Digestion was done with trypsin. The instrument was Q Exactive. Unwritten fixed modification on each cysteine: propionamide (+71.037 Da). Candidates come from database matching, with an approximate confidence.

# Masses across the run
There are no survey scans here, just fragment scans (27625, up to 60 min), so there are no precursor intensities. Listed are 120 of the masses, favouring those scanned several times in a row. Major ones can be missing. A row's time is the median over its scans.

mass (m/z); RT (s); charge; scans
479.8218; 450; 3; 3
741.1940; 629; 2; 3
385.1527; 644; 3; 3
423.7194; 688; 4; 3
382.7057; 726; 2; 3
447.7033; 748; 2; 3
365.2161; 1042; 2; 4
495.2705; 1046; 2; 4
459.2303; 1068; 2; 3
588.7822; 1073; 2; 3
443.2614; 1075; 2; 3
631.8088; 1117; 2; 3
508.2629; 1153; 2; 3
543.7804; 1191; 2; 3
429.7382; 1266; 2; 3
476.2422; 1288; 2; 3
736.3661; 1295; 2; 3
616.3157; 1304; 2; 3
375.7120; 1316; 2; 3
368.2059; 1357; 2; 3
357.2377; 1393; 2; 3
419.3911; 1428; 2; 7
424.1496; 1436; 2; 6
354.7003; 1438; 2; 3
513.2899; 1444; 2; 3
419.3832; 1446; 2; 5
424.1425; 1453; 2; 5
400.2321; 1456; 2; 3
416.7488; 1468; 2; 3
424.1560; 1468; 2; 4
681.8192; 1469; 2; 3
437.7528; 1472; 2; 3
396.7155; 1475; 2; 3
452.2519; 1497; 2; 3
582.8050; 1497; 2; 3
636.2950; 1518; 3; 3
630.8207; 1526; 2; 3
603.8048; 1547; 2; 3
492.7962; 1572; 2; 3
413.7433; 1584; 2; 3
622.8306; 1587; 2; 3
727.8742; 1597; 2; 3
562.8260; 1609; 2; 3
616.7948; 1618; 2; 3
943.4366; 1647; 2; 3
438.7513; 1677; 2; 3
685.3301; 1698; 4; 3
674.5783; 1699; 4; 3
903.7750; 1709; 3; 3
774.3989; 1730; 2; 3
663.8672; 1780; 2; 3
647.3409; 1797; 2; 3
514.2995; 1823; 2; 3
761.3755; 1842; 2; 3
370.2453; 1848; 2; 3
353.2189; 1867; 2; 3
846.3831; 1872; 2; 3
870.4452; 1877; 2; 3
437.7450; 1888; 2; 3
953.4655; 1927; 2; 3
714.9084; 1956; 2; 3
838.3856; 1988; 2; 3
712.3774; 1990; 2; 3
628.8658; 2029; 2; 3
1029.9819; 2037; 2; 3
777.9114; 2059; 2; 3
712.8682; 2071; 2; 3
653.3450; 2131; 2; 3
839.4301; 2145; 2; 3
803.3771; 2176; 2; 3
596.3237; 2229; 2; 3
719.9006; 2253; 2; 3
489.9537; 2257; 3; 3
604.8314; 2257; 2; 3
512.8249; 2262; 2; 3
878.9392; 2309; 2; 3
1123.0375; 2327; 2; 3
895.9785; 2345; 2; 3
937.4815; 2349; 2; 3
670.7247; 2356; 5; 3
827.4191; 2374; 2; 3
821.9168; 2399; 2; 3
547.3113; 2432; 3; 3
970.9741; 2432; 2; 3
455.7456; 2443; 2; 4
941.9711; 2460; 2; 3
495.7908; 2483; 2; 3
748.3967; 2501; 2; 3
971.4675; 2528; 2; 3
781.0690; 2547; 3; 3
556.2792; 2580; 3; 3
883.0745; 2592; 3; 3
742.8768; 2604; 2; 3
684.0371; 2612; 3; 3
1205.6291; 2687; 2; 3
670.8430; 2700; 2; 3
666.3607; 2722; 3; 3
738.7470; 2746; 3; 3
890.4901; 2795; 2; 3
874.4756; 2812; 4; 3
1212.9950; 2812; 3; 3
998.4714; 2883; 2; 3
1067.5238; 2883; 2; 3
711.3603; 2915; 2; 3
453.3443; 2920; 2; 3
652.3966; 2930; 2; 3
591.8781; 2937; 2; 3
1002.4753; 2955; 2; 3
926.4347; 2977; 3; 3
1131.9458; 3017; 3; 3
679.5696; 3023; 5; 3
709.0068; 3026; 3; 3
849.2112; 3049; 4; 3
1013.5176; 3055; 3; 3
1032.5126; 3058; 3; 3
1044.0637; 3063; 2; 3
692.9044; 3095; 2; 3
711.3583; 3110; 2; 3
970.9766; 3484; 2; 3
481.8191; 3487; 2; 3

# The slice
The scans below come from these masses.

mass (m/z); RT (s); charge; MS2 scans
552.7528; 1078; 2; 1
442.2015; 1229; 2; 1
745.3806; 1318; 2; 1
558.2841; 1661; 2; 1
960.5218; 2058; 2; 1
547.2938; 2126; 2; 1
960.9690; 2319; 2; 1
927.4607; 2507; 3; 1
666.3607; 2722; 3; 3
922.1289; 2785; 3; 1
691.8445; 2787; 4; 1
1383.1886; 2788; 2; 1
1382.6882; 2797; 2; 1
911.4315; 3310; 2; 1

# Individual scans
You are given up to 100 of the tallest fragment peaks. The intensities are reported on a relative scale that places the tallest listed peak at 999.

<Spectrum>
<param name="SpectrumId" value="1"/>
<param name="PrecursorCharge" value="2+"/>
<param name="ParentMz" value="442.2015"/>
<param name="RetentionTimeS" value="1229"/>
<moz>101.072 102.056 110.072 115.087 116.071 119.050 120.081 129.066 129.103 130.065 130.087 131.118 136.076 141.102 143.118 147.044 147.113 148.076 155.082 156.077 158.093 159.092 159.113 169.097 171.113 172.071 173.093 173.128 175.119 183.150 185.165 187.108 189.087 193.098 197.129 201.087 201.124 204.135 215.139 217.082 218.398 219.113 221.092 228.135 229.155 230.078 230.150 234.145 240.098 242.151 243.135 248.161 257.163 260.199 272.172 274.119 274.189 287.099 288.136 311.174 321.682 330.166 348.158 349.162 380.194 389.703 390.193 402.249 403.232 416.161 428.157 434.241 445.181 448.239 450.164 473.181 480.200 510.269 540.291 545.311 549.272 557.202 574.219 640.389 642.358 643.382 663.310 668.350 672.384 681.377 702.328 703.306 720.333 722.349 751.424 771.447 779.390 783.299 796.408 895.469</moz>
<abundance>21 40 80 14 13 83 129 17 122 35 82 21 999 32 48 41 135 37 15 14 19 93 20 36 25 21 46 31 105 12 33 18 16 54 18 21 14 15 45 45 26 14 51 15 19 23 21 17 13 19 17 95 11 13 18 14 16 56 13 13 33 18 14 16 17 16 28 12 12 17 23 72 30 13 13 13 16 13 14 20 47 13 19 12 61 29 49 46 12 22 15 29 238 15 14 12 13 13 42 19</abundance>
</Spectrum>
Rank 1: YGNDWTK
Posterior probability: 0.99
Competing matches: n/a
Marked peaks: 136.076 -> imm(Y) | 720.333 -> y6 | 147.113 -> y1 | 129.103 -> y1-H2O | 248.161 -> y2 | 159.092 -> imm(W) | 130.087 -> y1-NH3 | 434.241 -> y3 | 287.099 -> int GND | 193.098 -> a2 | 221.092 -> b2 | 663.310 -> y5 | 549.272 -> y4 | 703.306 -> y6-NH3 | 230.078 -> int ND | 172.071 -> int GN | 230.150 -> y2-H2O | 702.328 -> y6-H2O | 450.164 -> b4 | 288.136 -> int WT | 473.181 -> int GNDW
Likely interfering peptide: VSELVQGAHVER (3+, m/z 441.91): 175.119 -> y1 | 187.108 -> b2 | 403.232 -> y3 | 540.291 -> y4 | 668.350 -> y6 | 796.408 -> y7

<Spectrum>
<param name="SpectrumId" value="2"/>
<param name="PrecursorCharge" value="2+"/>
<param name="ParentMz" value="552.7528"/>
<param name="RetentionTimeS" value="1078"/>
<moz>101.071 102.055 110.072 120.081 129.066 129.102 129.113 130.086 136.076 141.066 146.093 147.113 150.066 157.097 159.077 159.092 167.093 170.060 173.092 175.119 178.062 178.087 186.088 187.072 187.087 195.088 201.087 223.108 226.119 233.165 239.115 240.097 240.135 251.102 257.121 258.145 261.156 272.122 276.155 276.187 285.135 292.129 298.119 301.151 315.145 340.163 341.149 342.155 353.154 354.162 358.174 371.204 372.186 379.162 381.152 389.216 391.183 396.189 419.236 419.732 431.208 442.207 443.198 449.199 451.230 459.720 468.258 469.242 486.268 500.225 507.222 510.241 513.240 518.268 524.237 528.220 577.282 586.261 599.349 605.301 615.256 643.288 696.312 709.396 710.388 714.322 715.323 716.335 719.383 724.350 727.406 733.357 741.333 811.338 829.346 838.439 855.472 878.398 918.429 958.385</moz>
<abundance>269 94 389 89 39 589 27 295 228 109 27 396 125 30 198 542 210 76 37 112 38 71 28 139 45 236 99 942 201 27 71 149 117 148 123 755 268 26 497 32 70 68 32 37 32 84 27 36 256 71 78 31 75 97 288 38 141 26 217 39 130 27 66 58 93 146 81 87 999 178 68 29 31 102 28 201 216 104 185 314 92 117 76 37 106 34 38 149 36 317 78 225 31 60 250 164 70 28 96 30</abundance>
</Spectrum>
Rank 1: GEGHFSVDEK
Posterior probability: 0.99
Competing matches: n/a
Marked peaks: 258.145 -> y2-H2O | 129.102 -> y1-H2O | 276.155 -> y2 | 147.113 -> y1 | 110.072 -> imm(H) | 724.350 -> y6 | 130.086 -> y1-NH3 | 381.152 -> b4 | 353.154 -> a4 | 829.346 -> b8 | 577.282 -> y5 | 528.220 -> b5 | 159.077 -> a2 | 500.225 -> a5 | 459.720 -> y8 2+ | 391.183 -> y3 | 187.072 -> b2 | 431.208 -> y7 2+ | 918.429 -> y8 | 102.055 -> imm(E) | 615.256 -> b6 | 120.081 -> imm(F) | 696.312 -> b7-H2O | 354.162 -> y6-NH3 2+ | 811.338 -> b8-H2O | 342.155 -> int GHF | 714.322 -> b7 | 958.385 -> b9 | 524.237 -> y9 2+

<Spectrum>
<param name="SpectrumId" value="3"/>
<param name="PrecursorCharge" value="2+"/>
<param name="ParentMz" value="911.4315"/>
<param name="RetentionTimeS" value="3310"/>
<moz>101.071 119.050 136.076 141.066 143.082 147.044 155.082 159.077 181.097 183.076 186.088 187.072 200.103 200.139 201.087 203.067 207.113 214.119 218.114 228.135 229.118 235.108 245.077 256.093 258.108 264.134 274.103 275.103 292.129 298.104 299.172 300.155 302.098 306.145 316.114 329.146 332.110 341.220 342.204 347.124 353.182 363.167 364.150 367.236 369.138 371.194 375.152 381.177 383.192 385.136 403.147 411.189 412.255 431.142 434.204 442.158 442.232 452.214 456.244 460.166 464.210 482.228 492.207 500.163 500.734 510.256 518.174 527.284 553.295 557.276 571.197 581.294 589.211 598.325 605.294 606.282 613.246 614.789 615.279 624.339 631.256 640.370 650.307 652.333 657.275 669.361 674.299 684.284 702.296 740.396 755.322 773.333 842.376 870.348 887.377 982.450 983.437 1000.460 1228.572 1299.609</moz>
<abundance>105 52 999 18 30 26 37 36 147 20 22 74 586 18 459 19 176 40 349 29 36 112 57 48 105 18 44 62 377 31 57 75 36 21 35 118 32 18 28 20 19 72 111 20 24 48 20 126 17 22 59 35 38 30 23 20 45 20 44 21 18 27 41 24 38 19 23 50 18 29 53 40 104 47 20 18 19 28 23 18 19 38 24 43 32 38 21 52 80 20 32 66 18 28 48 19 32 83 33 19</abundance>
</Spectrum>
Rank 1: ASDEGELANLLDAAAYQA
Posterior probability: 0.99
Competing matches: n/a
Marked peaks: 136.076 -> imm(Y) | 200.103 -> y2-H2O | 201.087 -> y2-NH3 | 292.129 -> int YQ | 218.114 -> y2 | 207.113 -> int AY-CO | 381.177 -> y3 | 329.146 -> int DAAA | 235.108 -> int AY | 364.150 -> y3-NH3 | 101.071 -> imm(Q) | 258.108 -> int DAA | 589.211 -> b6 | 1000.460 -> b10 | 702.296 -> b7 | 300.155 -> int GEL | 187.072 -> int EG | 363.167 -> y3-H2O | 773.333 -> b8 | 403.147 -> b4 | 245.077 -> int DE | 299.172 -> int LAN | 571.197 -> b6-H2O | 684.284 -> b7-H2O | 887.377 -> b9 | 256.093 -> b3-H2O | 371.194 -> int GELA | 456.244 -> int NLLD | 274.103 -> b3 | 214.119 -> int AAA | 412.255 -> int LANL | 302.098 -> int DEG | 159.077 -> b2 | 229.118 -> int LD | 316.114 -> int EGE | 1228.572 -> b12 | 755.322 -> b8-H2O | 983.437 -> b10-NH3 | 332.110 -> int SDE | 298.104 -> int EGE-H2O | 431.142 -> int DEGE | 143.082 -> int AA | 228.135 -> int NL | 870.348 -> b9-NH3 | 342.204 -> int LLD | 434.204 -> y4-H2O | 385.136 -> b4-H2O | 186.088 -> int AN | 306.145 -> int AAY | 460.166 -> b5 | 674.299 -> a7 | 375.152 -> a4 | 452.214 -> y4 | 442.158 -> b5-H2O | 982.450 -> b10-H2O | 1299.609 -> b13 | 203.067 -> int SD | 264.134 -> int YQ-CO | 341.220 -> int NLL | 200.139 -> int NL-CO | 141.066 -> b2-H2O

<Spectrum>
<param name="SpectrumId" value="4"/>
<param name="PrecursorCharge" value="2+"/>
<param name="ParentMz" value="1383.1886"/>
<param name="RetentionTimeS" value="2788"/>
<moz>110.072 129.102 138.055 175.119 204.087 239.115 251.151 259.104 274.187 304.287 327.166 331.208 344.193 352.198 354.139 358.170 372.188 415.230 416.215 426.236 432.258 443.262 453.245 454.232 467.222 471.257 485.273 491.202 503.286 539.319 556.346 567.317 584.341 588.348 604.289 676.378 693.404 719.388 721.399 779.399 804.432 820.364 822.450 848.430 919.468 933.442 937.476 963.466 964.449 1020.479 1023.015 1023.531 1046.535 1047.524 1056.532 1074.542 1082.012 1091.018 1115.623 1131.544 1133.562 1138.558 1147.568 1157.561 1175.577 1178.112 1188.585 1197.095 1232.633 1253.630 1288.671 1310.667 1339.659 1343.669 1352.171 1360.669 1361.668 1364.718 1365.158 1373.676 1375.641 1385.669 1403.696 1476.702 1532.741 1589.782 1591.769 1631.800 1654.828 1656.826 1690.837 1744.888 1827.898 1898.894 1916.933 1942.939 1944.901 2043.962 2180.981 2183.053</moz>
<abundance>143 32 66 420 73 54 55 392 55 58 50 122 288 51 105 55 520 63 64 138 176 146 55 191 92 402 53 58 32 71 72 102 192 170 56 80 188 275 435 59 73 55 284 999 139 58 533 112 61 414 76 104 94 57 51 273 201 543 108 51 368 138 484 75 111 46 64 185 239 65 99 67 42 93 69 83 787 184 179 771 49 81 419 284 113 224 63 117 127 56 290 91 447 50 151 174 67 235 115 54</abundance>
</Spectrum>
Rank 1: SGNIVLHTDHTLDEVLGDEMGVTGVR at M+1
Posterior probability: 0.99
Competing matches: n/a
Marked peaks: 848.430 -> y8 | 1361.668 -> y13 | 1373.676 -> parent-H2O 2+ | 1091.018 -> y20 2+ | 937.476 -> b9 | 372.188 -> b4 | 1147.568 -> y21 2+ | 1827.898 -> y17 | 721.399 -> b7 | 175.119 -> y1 | 1403.696 -> b13 | 1020.479 -> y10 | 471.257 -> b5 | 259.104 -> b3 | 1133.562 -> y11 | 1690.837 -> y16 | 344.193 -> a4 | 1476.702 -> y14 | 822.450 -> b8 | 719.388 -> y7 | 1074.542 -> b10 | 1232.633 -> y12 | 2043.962 -> y19 | 1589.782 -> y15 | 1082.012 -> y20-H2O 2+ | 584.341 -> b6 | 454.232 -> b5-NH3 | 693.404 -> a7 | 1197.095 -> y22 2+ | 432.258 -> y4 | 1942.939 -> y18 | 588.348 -> y6 | 1916.933 -> b18 | 443.262 -> a5 | 110.072 -> imm(H) | 919.468 -> b9-H2O | 1138.558 -> y21-H2O 2+ | 331.208 -> y3 | 1631.800 -> b15 | 1532.741 -> b14 | 963.466 -> y9 | 1175.577 -> b11 | 354.139 -> int HTD | 567.317 -> b6-NH3 | 1288.671 -> b12 | 1046.535 -> a10 | 1343.669 -> y13-H2O | 467.222 -> int LHTD | 1744.888 -> b16 | 1385.669 -> b13-H2O | 1157.561 -> b11-H2O | 804.432 -> b8-H2O | 556.346 -> a6 | 1310.667 -> y24 2+ | 1253.630 -> y23 2+ | 1188.585 -> y22-NH3 2+ | 415.230 -> y4-NH3 | 491.202 -> int HTDH | 274.187 -> y2 | 251.151 -> int LH | 453.245 -> b5-H2O | 239.115 -> int HT | 1056.532 -> b10-H2O | 352.198 -> int LHT

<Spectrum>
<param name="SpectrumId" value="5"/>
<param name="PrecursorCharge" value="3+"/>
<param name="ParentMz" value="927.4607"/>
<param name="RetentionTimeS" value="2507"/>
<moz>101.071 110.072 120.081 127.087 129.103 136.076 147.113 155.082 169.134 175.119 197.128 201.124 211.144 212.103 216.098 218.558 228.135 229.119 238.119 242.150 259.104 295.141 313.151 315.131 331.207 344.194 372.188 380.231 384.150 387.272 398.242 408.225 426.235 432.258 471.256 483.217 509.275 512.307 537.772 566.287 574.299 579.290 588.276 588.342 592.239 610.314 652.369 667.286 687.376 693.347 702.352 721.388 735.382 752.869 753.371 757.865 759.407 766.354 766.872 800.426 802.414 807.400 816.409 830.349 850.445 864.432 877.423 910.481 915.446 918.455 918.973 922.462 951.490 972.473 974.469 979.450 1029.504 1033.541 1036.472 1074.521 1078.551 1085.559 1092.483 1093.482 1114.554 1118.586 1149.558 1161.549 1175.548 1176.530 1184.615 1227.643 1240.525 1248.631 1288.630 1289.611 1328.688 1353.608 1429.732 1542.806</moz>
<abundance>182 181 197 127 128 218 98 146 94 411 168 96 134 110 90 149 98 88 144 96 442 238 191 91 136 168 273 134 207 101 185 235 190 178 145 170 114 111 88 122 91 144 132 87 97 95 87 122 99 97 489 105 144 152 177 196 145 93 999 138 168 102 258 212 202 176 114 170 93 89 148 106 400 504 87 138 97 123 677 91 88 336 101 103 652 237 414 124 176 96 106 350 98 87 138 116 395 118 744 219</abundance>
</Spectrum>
Rank 1: SGNIVLHTDHTLDEVLGDEM[Oxidation]GVTGVR
Posterior probability: 0.99
Competing matches: n/a
Marked peaks: 766.872 -> b14 2+ | 1036.472 -> y10 | 972.473 -> y10-CH4SO | 702.352 -> b13 2+ | 259.104 -> b3 | 1149.558 -> y11 | 175.119 -> y1 | 1085.559 -> y11-CH4SO | 372.188 -> b4 | 816.409 -> b15 2+ | 757.865 -> b14-H2O 2+ | 110.072 -> imm(H) | 432.258 -> y4 | 864.432 -> y8 | 344.194 -> a4 | 471.256 -> b5 | 579.290 -> b11-H2O 2+ | 735.382 -> y7 | 800.426 -> y8-CH4SO | 979.450 -> y9 | 331.207 -> y3 | 807.400 -> b15-H2O 2+ | 693.347 -> b13-H2O 2+ | 1074.521 -> b10 | 537.772 -> b10 2+ | 588.342 -> y6 | 1248.631 -> y12

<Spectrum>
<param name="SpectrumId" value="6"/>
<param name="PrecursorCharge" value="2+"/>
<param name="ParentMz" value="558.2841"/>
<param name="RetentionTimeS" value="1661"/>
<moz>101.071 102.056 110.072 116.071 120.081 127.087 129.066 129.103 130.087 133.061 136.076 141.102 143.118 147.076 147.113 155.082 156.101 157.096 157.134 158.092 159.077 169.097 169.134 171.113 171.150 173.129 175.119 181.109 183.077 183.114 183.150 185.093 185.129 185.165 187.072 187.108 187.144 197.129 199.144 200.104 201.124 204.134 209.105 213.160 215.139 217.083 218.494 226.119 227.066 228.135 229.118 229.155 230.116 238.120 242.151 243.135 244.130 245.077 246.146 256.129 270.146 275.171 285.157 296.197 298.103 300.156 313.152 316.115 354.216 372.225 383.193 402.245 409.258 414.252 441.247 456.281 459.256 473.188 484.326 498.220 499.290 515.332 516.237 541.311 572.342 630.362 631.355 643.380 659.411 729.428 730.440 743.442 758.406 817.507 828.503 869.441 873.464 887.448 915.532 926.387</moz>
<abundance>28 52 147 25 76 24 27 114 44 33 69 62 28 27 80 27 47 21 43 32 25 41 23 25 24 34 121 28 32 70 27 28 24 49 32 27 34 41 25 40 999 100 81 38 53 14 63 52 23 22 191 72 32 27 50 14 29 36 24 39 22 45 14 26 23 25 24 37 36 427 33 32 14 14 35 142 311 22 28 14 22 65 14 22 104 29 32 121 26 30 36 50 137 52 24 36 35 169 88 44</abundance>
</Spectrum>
Rank 1: DIEDAISPAGK
Posterior probability: 0.75
Competing matches: DIEDALSPAGK - 0.25
Mass alone cannot separate the I and L versions.
Marked peaks, taking the likeliest candidate: 201.124 -> a2 | 372.225 -> y4 | 459.256 -> y5 | 229.118 -> b2 | 887.448 -> y9 | 758.406 -> y8 | 643.380 -> y7 | 129.103 -> y1-H2O | 572.342 -> y6 | 204.134 -> y2 | 147.113 -> y1 | 141.102 -> int PA-CO | 215.139 -> int IE-CO | 102.056 -> imm(E) | 226.119 -> int PAG | 275.171 -> y3 | 130.087 -> y1-NH3 | 157.134 -> int AI-CO | 169.097 -> int PA | 256.129 -> int SPA | 316.115 -> int EDA | 354.216 -> y4-H2O | 245.077 -> int ED | 869.441 -> y9-H2O | 441.247 -> y5-H2O | 187.072 -> int DA | 101.071 -> int AG-CO | 185.093 -> int SP | 129.066 -> int AG | 238.120 -> int SPA-H2O | 187.108 -> y2-NH3 | 159.077 -> int DA-CO | 300.156 -> int DAI | 313.152 -> int SPAG | 185.129 -> int AI | 227.066 -> int ED-H2O | 298.103 -> int EDA-H2O | 473.188 -> b4 | 157.096 -> int SP-CO | 243.135 -> int IE | 217.083 -> int ED-CO

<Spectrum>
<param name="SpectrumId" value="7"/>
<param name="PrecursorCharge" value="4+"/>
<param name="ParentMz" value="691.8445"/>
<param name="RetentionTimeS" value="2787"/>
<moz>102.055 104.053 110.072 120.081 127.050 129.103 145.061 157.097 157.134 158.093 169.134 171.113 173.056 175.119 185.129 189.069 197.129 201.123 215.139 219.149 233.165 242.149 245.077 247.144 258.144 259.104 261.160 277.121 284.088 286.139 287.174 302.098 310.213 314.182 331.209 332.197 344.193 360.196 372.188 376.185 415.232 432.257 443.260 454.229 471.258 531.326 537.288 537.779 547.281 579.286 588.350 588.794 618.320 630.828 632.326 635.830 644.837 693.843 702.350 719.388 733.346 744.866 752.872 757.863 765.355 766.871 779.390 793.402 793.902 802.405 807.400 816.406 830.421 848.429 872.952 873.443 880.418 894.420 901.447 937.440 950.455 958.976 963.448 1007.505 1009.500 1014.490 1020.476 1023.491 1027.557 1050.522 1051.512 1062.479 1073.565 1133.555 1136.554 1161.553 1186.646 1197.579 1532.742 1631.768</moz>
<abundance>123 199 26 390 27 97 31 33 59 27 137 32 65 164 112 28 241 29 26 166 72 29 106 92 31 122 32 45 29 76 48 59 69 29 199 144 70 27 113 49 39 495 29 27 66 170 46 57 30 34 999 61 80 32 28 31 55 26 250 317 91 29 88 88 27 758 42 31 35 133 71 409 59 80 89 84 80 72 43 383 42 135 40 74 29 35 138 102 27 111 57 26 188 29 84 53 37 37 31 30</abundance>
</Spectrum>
Relative to scan 5, the neutral mass is about 16.01 Da lighter. Shared peaks include that scan's b5, b13 2+, b14 2+, b15 2+, y1, y3, y4 and y6. Shifted by that mass: that scan's y8 to 848.429, y9 to 963.448, y10 to 1020.476, y11 to 1133.555.
Rank 1: SGNIVLHTDHTLDEVLGDEMGVTGVR
Posterior probability: 0.99
Competing matches: n/a
Marked peaks: 588.350 -> y6 | 766.871 -> b14 2+ | 432.257 -> y4 | 816.406 -> b15 2+ | 719.388 -> y7 | 702.350 -> b13 2+ | 197.129 -> int TL-H2O | 104.053 -> imm(M) | 331.209 -> y3 | 531.326 -> y5 | 175.119 -> y1 | 1020.476 -> y10 | 958.976 -> b18 2+ | 102.055 -> imm(E) | 259.104 -> b3 | 372.188 -> b4 | 245.077 -> int DE | 1023.491 -> b19 2+ | 129.103 -> int GV-CO | 872.952 -> b16 2+ | 757.863 -> b14-H2O 2+ | 848.429 -> y8 | 286.139 -> int LGD | 807.400 -> b15-H2O 2+ | 344.193 -> a4 | 471.258 -> b5 | 173.056 -> int GD | 830.421 -> y8-H2O | 302.098 -> int GDE | 644.837 -> b12 2+ | 950.455 -> b18-NH3 2+ | 963.448 -> y9 | 415.232 -> y4-NH3 | 1014.490 -> b19-H2O 2+ | 579.286 -> b11-H2O 2+ | 157.097 -> int GV | 171.113 -> int LG | 145.061 -> b2 | 258.144 -> int GVT | 635.830 -> b12-H2O 2+ | 1532.742 -> b14 | 201.123 -> int VT | 1133.555 -> y11 | 314.182 -> y3-NH3 | 284.088 -> int GDE-H2O | 443.260 -> a5 | 189.069 -> int MG | 454.229 -> b5-NH3 | 360.196 -> y7 2+ | 127.050 -> b2-H2O | 158.093 -> y1-NH3 | 693.843 -> b13-NH3 2+ | 215.139 -> int TL | 110.072 -> imm(H)
Likely interfering peptide: LAFLGFDAATEAR (2+, m/z 691.36): 185.129 -> b2 | 332.197 -> b3 | 547.281 -> y5 | 618.320 -> y6 | 733.346 -> y7 | 880.418 -> y8 | 937.440 -> y9 | 1050.522 -> y10

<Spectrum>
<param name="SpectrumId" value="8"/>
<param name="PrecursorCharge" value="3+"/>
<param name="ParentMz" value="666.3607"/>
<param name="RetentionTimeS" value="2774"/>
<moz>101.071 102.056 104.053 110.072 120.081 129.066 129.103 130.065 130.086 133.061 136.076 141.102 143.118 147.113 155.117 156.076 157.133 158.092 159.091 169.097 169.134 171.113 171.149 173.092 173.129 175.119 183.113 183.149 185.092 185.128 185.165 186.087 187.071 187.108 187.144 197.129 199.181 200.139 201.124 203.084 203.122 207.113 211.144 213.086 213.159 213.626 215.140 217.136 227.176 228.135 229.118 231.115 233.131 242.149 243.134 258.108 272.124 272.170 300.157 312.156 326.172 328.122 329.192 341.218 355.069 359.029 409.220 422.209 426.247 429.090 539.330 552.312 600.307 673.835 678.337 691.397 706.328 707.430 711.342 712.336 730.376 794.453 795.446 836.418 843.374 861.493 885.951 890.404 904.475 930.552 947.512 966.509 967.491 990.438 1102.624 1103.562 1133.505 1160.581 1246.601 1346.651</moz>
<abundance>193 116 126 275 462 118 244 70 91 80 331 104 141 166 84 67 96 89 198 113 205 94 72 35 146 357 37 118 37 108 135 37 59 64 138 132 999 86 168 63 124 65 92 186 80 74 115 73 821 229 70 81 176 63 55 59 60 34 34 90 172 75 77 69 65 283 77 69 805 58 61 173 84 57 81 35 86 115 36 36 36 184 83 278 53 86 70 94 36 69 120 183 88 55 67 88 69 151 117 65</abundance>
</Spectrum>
Rank 1: LIVPDLWGHGDSPALPPGR
Posterior probability: 0.99
Competing matches: n/a
Marked peaks: 199.181 -> a2 | 227.176 -> b2 | 426.247 -> y4 | 175.119 -> y1 | 836.418 -> y16 2+ | 110.072 -> imm(H) | 159.091 -> imm(W) | 794.453 -> y8 | 966.509 -> y10 | 326.172 -> int PDL | 1160.581 -> y12 | 312.156 -> int VPD | 158.092 -> y1-NH3 | 1103.562 -> y11 | 706.328 -> int PDLWGH | 409.220 -> y4-NH3 | 329.192 -> y3 | 213.626 -> y4 2+ | 885.951 -> y17 2+ | 1346.651 -> y13 | 539.330 -> y5 | 673.835 -> y13 2+ | 730.376 -> y14 2+

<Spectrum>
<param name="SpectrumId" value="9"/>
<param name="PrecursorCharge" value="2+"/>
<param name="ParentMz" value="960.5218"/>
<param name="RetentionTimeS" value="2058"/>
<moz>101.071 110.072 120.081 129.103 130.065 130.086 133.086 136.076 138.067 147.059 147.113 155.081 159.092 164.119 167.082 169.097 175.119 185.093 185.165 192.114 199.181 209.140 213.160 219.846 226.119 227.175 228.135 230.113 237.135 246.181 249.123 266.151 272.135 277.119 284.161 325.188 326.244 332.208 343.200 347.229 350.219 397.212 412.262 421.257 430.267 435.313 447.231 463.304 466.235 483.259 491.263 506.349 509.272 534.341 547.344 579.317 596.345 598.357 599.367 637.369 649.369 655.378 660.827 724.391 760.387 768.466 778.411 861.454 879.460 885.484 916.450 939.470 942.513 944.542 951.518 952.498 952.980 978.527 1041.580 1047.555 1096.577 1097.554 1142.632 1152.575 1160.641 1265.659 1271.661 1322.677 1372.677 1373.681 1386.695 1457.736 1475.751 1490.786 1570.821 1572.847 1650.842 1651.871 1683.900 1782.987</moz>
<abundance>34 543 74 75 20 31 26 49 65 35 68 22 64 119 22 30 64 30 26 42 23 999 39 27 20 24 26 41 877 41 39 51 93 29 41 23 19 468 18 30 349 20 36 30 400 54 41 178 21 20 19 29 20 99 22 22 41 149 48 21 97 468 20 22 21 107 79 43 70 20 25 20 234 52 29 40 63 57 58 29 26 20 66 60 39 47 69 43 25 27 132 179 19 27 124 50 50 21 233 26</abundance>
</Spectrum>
Rank 1: HVLLADETVCIGPAPSVK
Posterior probability: 0.99
Competing matches: n/a
Marked peaks: 209.140 -> a2 | 237.135 -> b2 | 110.072 -> imm(H) | 655.378 -> y7 | 332.208 -> b3-H2O | 430.267 -> y4 | 350.219 -> b3 | 942.513 -> y9 | 1683.900 -> y16 | 1457.736 -> y14 | 463.304 -> b4 | 598.357 -> y6 | 1386.695 -> y13 | 1570.821 -> y15 | 768.466 -> y8 | 534.341 -> b5 | 649.369 -> b6 | 778.411 -> b7 | 129.103 -> y1-H2O | 879.460 -> b8 | 1271.661 -> y12 | 147.113 -> y1 | 1142.632 -> y11 | 1152.575 -> b10 | 1041.580 -> y10 | 978.527 -> b9 | 266.151 -> int PAP | 1265.659 -> b11 | 1322.677 -> b12 | 861.454 -> b8-H2O | 284.161 -> int PSV | 246.181 -> y2 | 213.160 -> int VL | 130.086 -> y1-NH3 | 185.093 -> int PS | 169.097 -> int PA | 506.349 -> a5 | 951.518 -> parent-H2O 2+ | 1782.987 -> y17 | 185.165 -> int VL-CO | 227.175 -> int LL | 199.181 -> int LL-CO | 167.082 -> int PS-H2O | 155.081 -> int GP | 637.369 -> y7-H2O | 226.119 -> int GPA | 326.244 -> int VLL

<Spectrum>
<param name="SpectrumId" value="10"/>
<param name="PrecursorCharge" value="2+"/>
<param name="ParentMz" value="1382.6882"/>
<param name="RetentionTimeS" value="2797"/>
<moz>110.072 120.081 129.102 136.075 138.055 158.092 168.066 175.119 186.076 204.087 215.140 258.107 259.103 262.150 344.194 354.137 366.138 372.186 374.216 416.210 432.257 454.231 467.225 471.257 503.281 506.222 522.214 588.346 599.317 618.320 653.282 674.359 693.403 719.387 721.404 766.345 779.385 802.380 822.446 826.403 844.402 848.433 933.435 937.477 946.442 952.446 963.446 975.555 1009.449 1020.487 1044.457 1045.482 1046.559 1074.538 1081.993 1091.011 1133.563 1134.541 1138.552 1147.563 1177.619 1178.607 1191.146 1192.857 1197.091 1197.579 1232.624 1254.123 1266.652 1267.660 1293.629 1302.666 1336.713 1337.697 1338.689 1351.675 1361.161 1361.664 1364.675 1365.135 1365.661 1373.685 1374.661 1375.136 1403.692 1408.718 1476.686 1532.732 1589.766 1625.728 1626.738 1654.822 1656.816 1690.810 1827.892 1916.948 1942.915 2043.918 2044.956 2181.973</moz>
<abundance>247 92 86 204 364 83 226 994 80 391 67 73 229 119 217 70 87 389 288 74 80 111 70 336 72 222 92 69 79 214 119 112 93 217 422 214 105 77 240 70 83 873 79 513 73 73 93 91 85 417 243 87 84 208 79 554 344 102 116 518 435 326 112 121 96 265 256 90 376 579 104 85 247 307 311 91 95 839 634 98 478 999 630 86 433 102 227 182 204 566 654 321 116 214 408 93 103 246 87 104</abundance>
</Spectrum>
Same neutral mass as scan 7, in a different charge state and at about the same time. The peaks in common include that scan's y1, y4, y6, y7, y8, y9, y10 and y11.
Rank 1: SGNIVLHTDHTLDEVLGDEMGVTGVR
Posterior probability: 0.99
Competing matches: n/a
Marked peaks: 1373.685 -> parent-H2O 2+ | 175.119 -> y1 | 848.433 -> y8 | 1361.664 -> y13 | 1091.011 -> y20 2+ | 1147.563 -> y21 2+ | 937.477 -> b9 | 1403.692 -> b13 | 721.404 -> b7 | 1020.487 -> y10 | 1827.892 -> y17 | 372.186 -> b4 | 1133.563 -> y11 | 471.257 -> b5 | 1232.624 -> y12 | 110.072 -> imm(H) | 822.446 -> b8 | 259.103 -> b3 | 1476.686 -> y14 | 344.194 -> a4 | 719.387 -> y7 | 1690.810 -> y16 | 1074.538 -> b10 | 1589.766 -> y15 | 1532.732 -> b14 | 1138.552 -> y21-H2O 2+ | 454.231 -> b5-NH3 | 1942.915 -> y18 | 1197.091 -> y22 2+ | 1916.948 -> b18 | 693.403 -> a7 | 963.446 -> y9 | 158.092 -> y1-NH3 | 432.257 -> y4 | 1081.993 -> y20-H2O 2+ | 946.442 -> y9-NH3 | 467.225 -> int LHTD | 588.346 -> y6 | 215.140 -> int TL

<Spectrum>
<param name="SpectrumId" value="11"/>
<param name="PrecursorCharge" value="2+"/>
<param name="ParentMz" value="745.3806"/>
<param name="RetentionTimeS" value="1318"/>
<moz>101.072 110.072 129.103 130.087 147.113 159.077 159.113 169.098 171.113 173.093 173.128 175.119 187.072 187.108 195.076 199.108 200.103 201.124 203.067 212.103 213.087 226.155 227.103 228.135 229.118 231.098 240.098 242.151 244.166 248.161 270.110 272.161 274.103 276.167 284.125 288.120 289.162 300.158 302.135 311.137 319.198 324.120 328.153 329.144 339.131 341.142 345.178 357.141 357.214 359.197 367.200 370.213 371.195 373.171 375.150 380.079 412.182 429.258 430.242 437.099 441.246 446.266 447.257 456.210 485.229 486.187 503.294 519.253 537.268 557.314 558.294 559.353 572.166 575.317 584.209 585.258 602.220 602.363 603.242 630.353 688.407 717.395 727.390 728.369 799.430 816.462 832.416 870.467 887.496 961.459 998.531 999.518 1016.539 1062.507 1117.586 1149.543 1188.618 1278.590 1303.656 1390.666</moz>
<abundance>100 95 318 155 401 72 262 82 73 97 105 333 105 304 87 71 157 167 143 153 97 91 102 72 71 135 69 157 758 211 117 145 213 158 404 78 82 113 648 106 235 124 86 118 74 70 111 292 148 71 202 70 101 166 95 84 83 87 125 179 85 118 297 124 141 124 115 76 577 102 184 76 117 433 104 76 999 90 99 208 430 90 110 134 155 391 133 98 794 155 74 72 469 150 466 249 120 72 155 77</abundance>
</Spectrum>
Rank 1: VSDATEAQIQQATK
Posterior probability: 0.99
Competing matches: n/a
Marked peaks: 887.496 -> y8 | 302.135 -> b3 | 1016.539 -> y9 | 1117.586 -> y10 | 575.317 -> y5 | 284.125 -> b3-H2O | 147.113 -> y1 | 816.462 -> y7 | 129.103 -> y1-H2O | 187.108 -> b2 | 447.257 -> y4 | 159.113 -> a2 | 319.198 -> y3 | 274.103 -> int SDA | 248.161 -> y2 | 558.294 -> y5-NH3 | 373.171 -> b4 | 200.103 -> int AQ | 242.151 -> int QI | 130.087 -> y1-NH3 | 799.430 -> y7-NH3 | 1303.656 -> y12 | 203.067 -> int SD | 231.098 -> int TE | 456.210 -> b5-H2O | 1188.618 -> y11 | 329.144 -> int EAQ | 270.110 -> int DAT-H2O | 345.178 -> a4 | 311.137 -> int EAQ-H2O | 187.072 -> int DA | 101.072 -> imm(Q) | 870.467 -> y8-NH3 | 213.087 -> int TE-H2O | 173.093 -> int AT | 375.150 -> int SDAT | 441.246 -> int AQIQ | 169.098 -> b2-H2O | 288.120 -> int DAT | 585.258 -> b6-H2O | 998.531 -> y9-H2O | 999.518 -> y9-NH3 | 159.077 -> int DA-CO

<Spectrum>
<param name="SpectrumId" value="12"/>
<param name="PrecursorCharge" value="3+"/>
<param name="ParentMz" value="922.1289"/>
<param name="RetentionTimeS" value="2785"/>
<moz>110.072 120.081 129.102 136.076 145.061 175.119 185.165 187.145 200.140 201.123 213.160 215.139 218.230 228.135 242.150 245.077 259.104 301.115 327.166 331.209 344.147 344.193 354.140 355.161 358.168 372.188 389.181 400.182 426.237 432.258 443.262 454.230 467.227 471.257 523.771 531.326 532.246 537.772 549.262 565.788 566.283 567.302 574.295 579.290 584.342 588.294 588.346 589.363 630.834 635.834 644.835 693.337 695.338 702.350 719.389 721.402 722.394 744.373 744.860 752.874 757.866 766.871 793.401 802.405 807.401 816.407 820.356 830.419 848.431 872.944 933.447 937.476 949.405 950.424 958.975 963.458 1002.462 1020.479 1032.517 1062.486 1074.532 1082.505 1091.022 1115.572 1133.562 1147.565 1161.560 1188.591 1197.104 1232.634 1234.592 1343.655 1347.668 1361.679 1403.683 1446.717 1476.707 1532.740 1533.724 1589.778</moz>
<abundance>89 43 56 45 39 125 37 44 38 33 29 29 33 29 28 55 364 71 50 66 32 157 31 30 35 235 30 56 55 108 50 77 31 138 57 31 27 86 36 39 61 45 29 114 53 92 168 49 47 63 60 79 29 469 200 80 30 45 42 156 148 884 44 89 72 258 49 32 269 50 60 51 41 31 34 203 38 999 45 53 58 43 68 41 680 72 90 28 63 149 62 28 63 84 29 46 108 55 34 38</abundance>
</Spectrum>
Same neutral mass as scan 10, at another charge and at about the same time. Shared peaks include scan 10's y11, y12, y13, y14, y15, y20 2+, y21 2+ and y22 2+.
Rank 1: SGNIVLHTDHTLDEVLGDEMGVTGVR
Posterior probability: 0.99
Competing matches: n/a
Marked peaks: 1020.479 -> y10 | 766.871 -> b14 2+ | 1133.562 -> y11 | 702.350 -> b13 2+ | 259.104 -> b3 | 848.431 -> y8 | 816.407 -> b15 2+ | 372.188 -> b4 | 963.458 -> y9 | 719.389 -> y7 | 588.346 -> y6 | 344.193 -> a4 | 1232.634 -> y12 | 757.866 -> b14-H2O 2+ | 471.257 -> b5 | 175.119 -> y1 | 579.290 -> b11-H2O 2+ | 432.258 -> y4 | 1476.707 -> y14 | 588.294 -> b11 2+ | 110.072 -> imm(H) | 537.772 -> b10 2+ | 1361.679 -> y13 | 721.402 -> b7 | 454.230 -> b5-NH3 | 807.401 -> b15-H2O 2+ | 1147.565 -> y21 2+ | 1091.022 -> y20 2+ | 331.209 -> y3 | 635.834 -> b12-H2O 2+ | 1197.104 -> y22 2+ | 644.835 -> b12 2+ | 1074.532 -> b10 | 245.077 -> int DE | 1532.740 -> b14 | 584.342 -> b6 | 937.476 -> b9 | 443.262 -> a5 | 872.944 -> b16 2+ | 187.145 -> int TL-CO | 1082.505 -> y20-NH3 2+ | 145.061 -> b2 | 200.140 -> int NI-CO | 1589.778 -> y15 | 1002.462 -> y10-H2O | 185.165 -> int IV-CO | 958.975 -> b18 2+ | 201.123 -> int VT | 830.419 -> y8-H2O | 344.147 -> int DEV | 354.140 -> int HTD | 467.227 -> int LHTD | 531.326 -> y5 | 355.161 -> b4-NH3 | 215.139 -> int TL | 213.160 -> int IV | 1403.683 -> b13 | 228.135 -> int NI | 1188.591 -> y22-NH3 2+ | 1343.655 -> y13-H2O

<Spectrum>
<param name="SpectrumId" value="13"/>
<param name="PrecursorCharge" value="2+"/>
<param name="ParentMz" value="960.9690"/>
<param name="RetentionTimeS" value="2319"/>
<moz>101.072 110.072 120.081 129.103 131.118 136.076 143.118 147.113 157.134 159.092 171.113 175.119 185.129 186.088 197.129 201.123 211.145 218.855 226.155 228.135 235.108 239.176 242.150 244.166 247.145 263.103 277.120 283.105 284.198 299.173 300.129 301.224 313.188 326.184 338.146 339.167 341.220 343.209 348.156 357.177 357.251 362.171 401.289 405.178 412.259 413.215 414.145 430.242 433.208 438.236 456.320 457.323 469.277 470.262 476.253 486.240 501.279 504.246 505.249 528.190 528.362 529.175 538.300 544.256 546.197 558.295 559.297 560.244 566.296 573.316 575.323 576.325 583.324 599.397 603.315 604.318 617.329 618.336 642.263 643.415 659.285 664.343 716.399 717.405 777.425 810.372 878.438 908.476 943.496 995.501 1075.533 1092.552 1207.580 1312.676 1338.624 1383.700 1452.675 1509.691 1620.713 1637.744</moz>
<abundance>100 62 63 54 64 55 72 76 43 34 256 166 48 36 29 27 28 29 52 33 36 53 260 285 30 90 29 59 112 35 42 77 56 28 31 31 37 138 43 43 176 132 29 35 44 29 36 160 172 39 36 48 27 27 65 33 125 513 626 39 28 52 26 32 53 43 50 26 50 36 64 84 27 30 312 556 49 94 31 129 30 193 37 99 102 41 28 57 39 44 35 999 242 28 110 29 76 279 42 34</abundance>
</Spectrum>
Rank 1: VALQGNMDPSMLYASPAR
Posterior probability: 0.99
Competing matches: n/a
Marked peaks: 1092.552 -> y10 | 1509.691 -> y14 | 171.113 -> b2 | 1207.580 -> y11 | 664.343 -> y6 | 175.119 -> y1 | 430.242 -> y4 | 343.209 -> y3 | 501.279 -> y5 | 284.198 -> b3 | 1338.624 -> y12 | 777.425 -> y7 | 101.072 -> imm(Q) | 1452.675 -> y13 | 143.118 -> a2 | 908.476 -> y8 | 313.188 -> int ALQ | 136.076 -> imm(Y) | 566.296 -> b6-NH3 | 412.259 -> b4 | 995.501 -> y9 | 300.129 -> int QGN | 1620.713 -> y15-NH3 | 810.372 -> y15-H2O 2+ | 299.173 -> int LQG | 1075.533 -> y10-NH3 | 1637.744 -> y15 | 413.215 -> y4-NH3 | 326.184 -> y3-NH3 | 469.277 -> b5 | 583.324 -> b6

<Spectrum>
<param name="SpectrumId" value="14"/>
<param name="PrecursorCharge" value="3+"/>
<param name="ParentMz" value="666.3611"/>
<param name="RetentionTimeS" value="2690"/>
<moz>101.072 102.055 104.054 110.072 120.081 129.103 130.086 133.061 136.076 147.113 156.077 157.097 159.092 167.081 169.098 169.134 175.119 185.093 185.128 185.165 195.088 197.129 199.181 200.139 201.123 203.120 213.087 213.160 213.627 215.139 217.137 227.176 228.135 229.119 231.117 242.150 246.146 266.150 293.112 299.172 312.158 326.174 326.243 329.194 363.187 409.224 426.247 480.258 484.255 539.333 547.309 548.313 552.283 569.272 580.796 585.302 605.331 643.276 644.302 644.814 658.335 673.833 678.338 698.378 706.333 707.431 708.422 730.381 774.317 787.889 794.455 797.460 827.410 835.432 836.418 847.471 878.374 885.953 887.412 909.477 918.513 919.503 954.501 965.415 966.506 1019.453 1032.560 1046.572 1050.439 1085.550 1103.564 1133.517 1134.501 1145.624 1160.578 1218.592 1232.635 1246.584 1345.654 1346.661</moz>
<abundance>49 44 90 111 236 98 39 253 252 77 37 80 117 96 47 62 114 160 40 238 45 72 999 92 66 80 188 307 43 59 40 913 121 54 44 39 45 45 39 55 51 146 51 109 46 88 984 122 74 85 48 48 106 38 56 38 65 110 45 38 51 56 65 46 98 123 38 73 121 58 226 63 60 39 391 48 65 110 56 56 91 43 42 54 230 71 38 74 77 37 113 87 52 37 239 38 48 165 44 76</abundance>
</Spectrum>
The same precursor as scan 8. Recurring here: that scan's y10, y11, y12, y13, y13 2+, y14 2+, y16 2+ and y17 2+.
Rank 1: LIVPDLWGHGDSPALPPGR
Posterior probability: 0.99
Competing matches: n/a
Marked peaks: 199.181 -> a2 | 426.247 -> y4 | 227.176 -> b2 | 836.418 -> y16 2+ | 213.160 -> int IV | 1160.578 -> y12 | 185.165 -> int IV-CO | 966.506 -> y10 | 794.455 -> y8 | 213.087 -> int PD | 185.093 -> int SP | 326.174 -> int PDL | 707.431 -> y7 | 159.092 -> imm(W) | 175.119 -> y1 | 1103.564 -> y11 | 110.072 -> imm(H) | 885.953 -> y17 2+ | 329.194 -> y3 | 552.283 -> y11 2+ | 706.333 -> int PDLWGH | 167.081 -> int SP-H2O | 409.224 -> y4-NH3 | 539.333 -> y5 | 157.097 -> int SP-CO | 1346.661 -> y13 | 730.381 -> y14 2+ | 197.129 -> int VP | 201.123 -> int DL-CO | 169.134 -> int VP-CO | 827.410 -> y16-H2O 2+ | 787.889 -> y15 2+ | 909.477 -> y9 | 673.833 -> y13 2+ | 580.796 -> y12 2+ | 229.119 -> int DL | 312.158 -> int VPD | 326.243 -> b3 | 169.098 -> int PA | 195.088 -> int GH | 213.627 -> y4 2+ | 185.128 -> int AL | 569.272 -> int PDLWG | 1085.550 -> y11-H2O

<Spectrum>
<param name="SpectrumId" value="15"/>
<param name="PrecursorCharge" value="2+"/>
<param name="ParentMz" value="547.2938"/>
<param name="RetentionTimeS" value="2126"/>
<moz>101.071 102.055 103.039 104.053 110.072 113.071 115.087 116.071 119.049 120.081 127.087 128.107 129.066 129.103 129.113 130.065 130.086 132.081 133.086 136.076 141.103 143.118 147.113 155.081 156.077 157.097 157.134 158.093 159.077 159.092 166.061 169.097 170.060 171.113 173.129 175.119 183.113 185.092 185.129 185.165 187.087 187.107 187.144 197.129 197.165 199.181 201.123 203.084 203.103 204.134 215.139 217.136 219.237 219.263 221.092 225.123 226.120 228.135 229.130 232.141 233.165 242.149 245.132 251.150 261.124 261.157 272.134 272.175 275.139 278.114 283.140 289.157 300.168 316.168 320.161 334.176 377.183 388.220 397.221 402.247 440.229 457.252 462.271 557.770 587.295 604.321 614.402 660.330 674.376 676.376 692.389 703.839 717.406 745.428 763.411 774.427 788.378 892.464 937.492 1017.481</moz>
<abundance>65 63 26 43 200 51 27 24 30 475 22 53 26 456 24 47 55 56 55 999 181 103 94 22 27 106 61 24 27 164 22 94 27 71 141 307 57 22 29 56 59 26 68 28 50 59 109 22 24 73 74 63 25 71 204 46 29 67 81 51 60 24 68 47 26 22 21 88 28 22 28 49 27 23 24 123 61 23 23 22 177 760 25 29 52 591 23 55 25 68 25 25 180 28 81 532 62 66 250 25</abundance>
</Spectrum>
Rank 1: GVYGLFPANR
Posterior probability: 0.99
Competing matches: n/a
Marked peaks: 136.076 -> imm(Y) | 457.252 -> y4 | 604.321 -> y5 | 774.427 -> y7 | 120.081 -> imm(F) | 129.103 -> a2 | 175.119 -> y1 | 937.492 -> y8 | 221.092 -> int YG | 141.103 -> int PA-CO | 717.406 -> y6 | 440.229 -> y4-NH3 | 334.176 -> int YGL | 157.097 -> b2 | 143.118 -> int GL-CO | 169.097 -> int PA | 171.113 -> int GL | 377.183 -> b4 | 587.295 -> y5-NH3 | 283.140 -> int PAN | 320.161 -> b3 | 158.093 -> y1-NH3 | 129.113 -> imm(R) | 316.168 -> int FPA | 272.134 -> y2-NH3

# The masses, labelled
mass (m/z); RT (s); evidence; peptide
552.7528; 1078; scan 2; GEGHFSVDEK
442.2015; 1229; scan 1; YGNDWTK
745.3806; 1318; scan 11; VSDATEAQIQQATK
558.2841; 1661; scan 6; DIEDAISPAGK (I or L uncertain)
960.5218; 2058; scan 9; HVLLADETVCIGPAPSVK
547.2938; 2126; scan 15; GVYGLFPANR
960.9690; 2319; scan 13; VALQGNMDPSMLYASPAR
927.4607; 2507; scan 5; SGNIVLHTDHTLDEVLGDEM[Oxidation]GVTGVR
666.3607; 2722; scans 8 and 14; LIVPDLWGHGDSPALPPGR
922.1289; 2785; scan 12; SGNIVLHTDHTLDEVLGDEMGVTGVR
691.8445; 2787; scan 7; SGNIVLHTDHTLDEVLGDEMGVTGVR
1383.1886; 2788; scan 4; SGNIVLHTDHTLDEVLGDEMGVTGVR at M+1
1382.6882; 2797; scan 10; SGNIVLHTDHTLDEVLGDEMGVTGVR
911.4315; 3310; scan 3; ASDEGELANLLDAAAYQA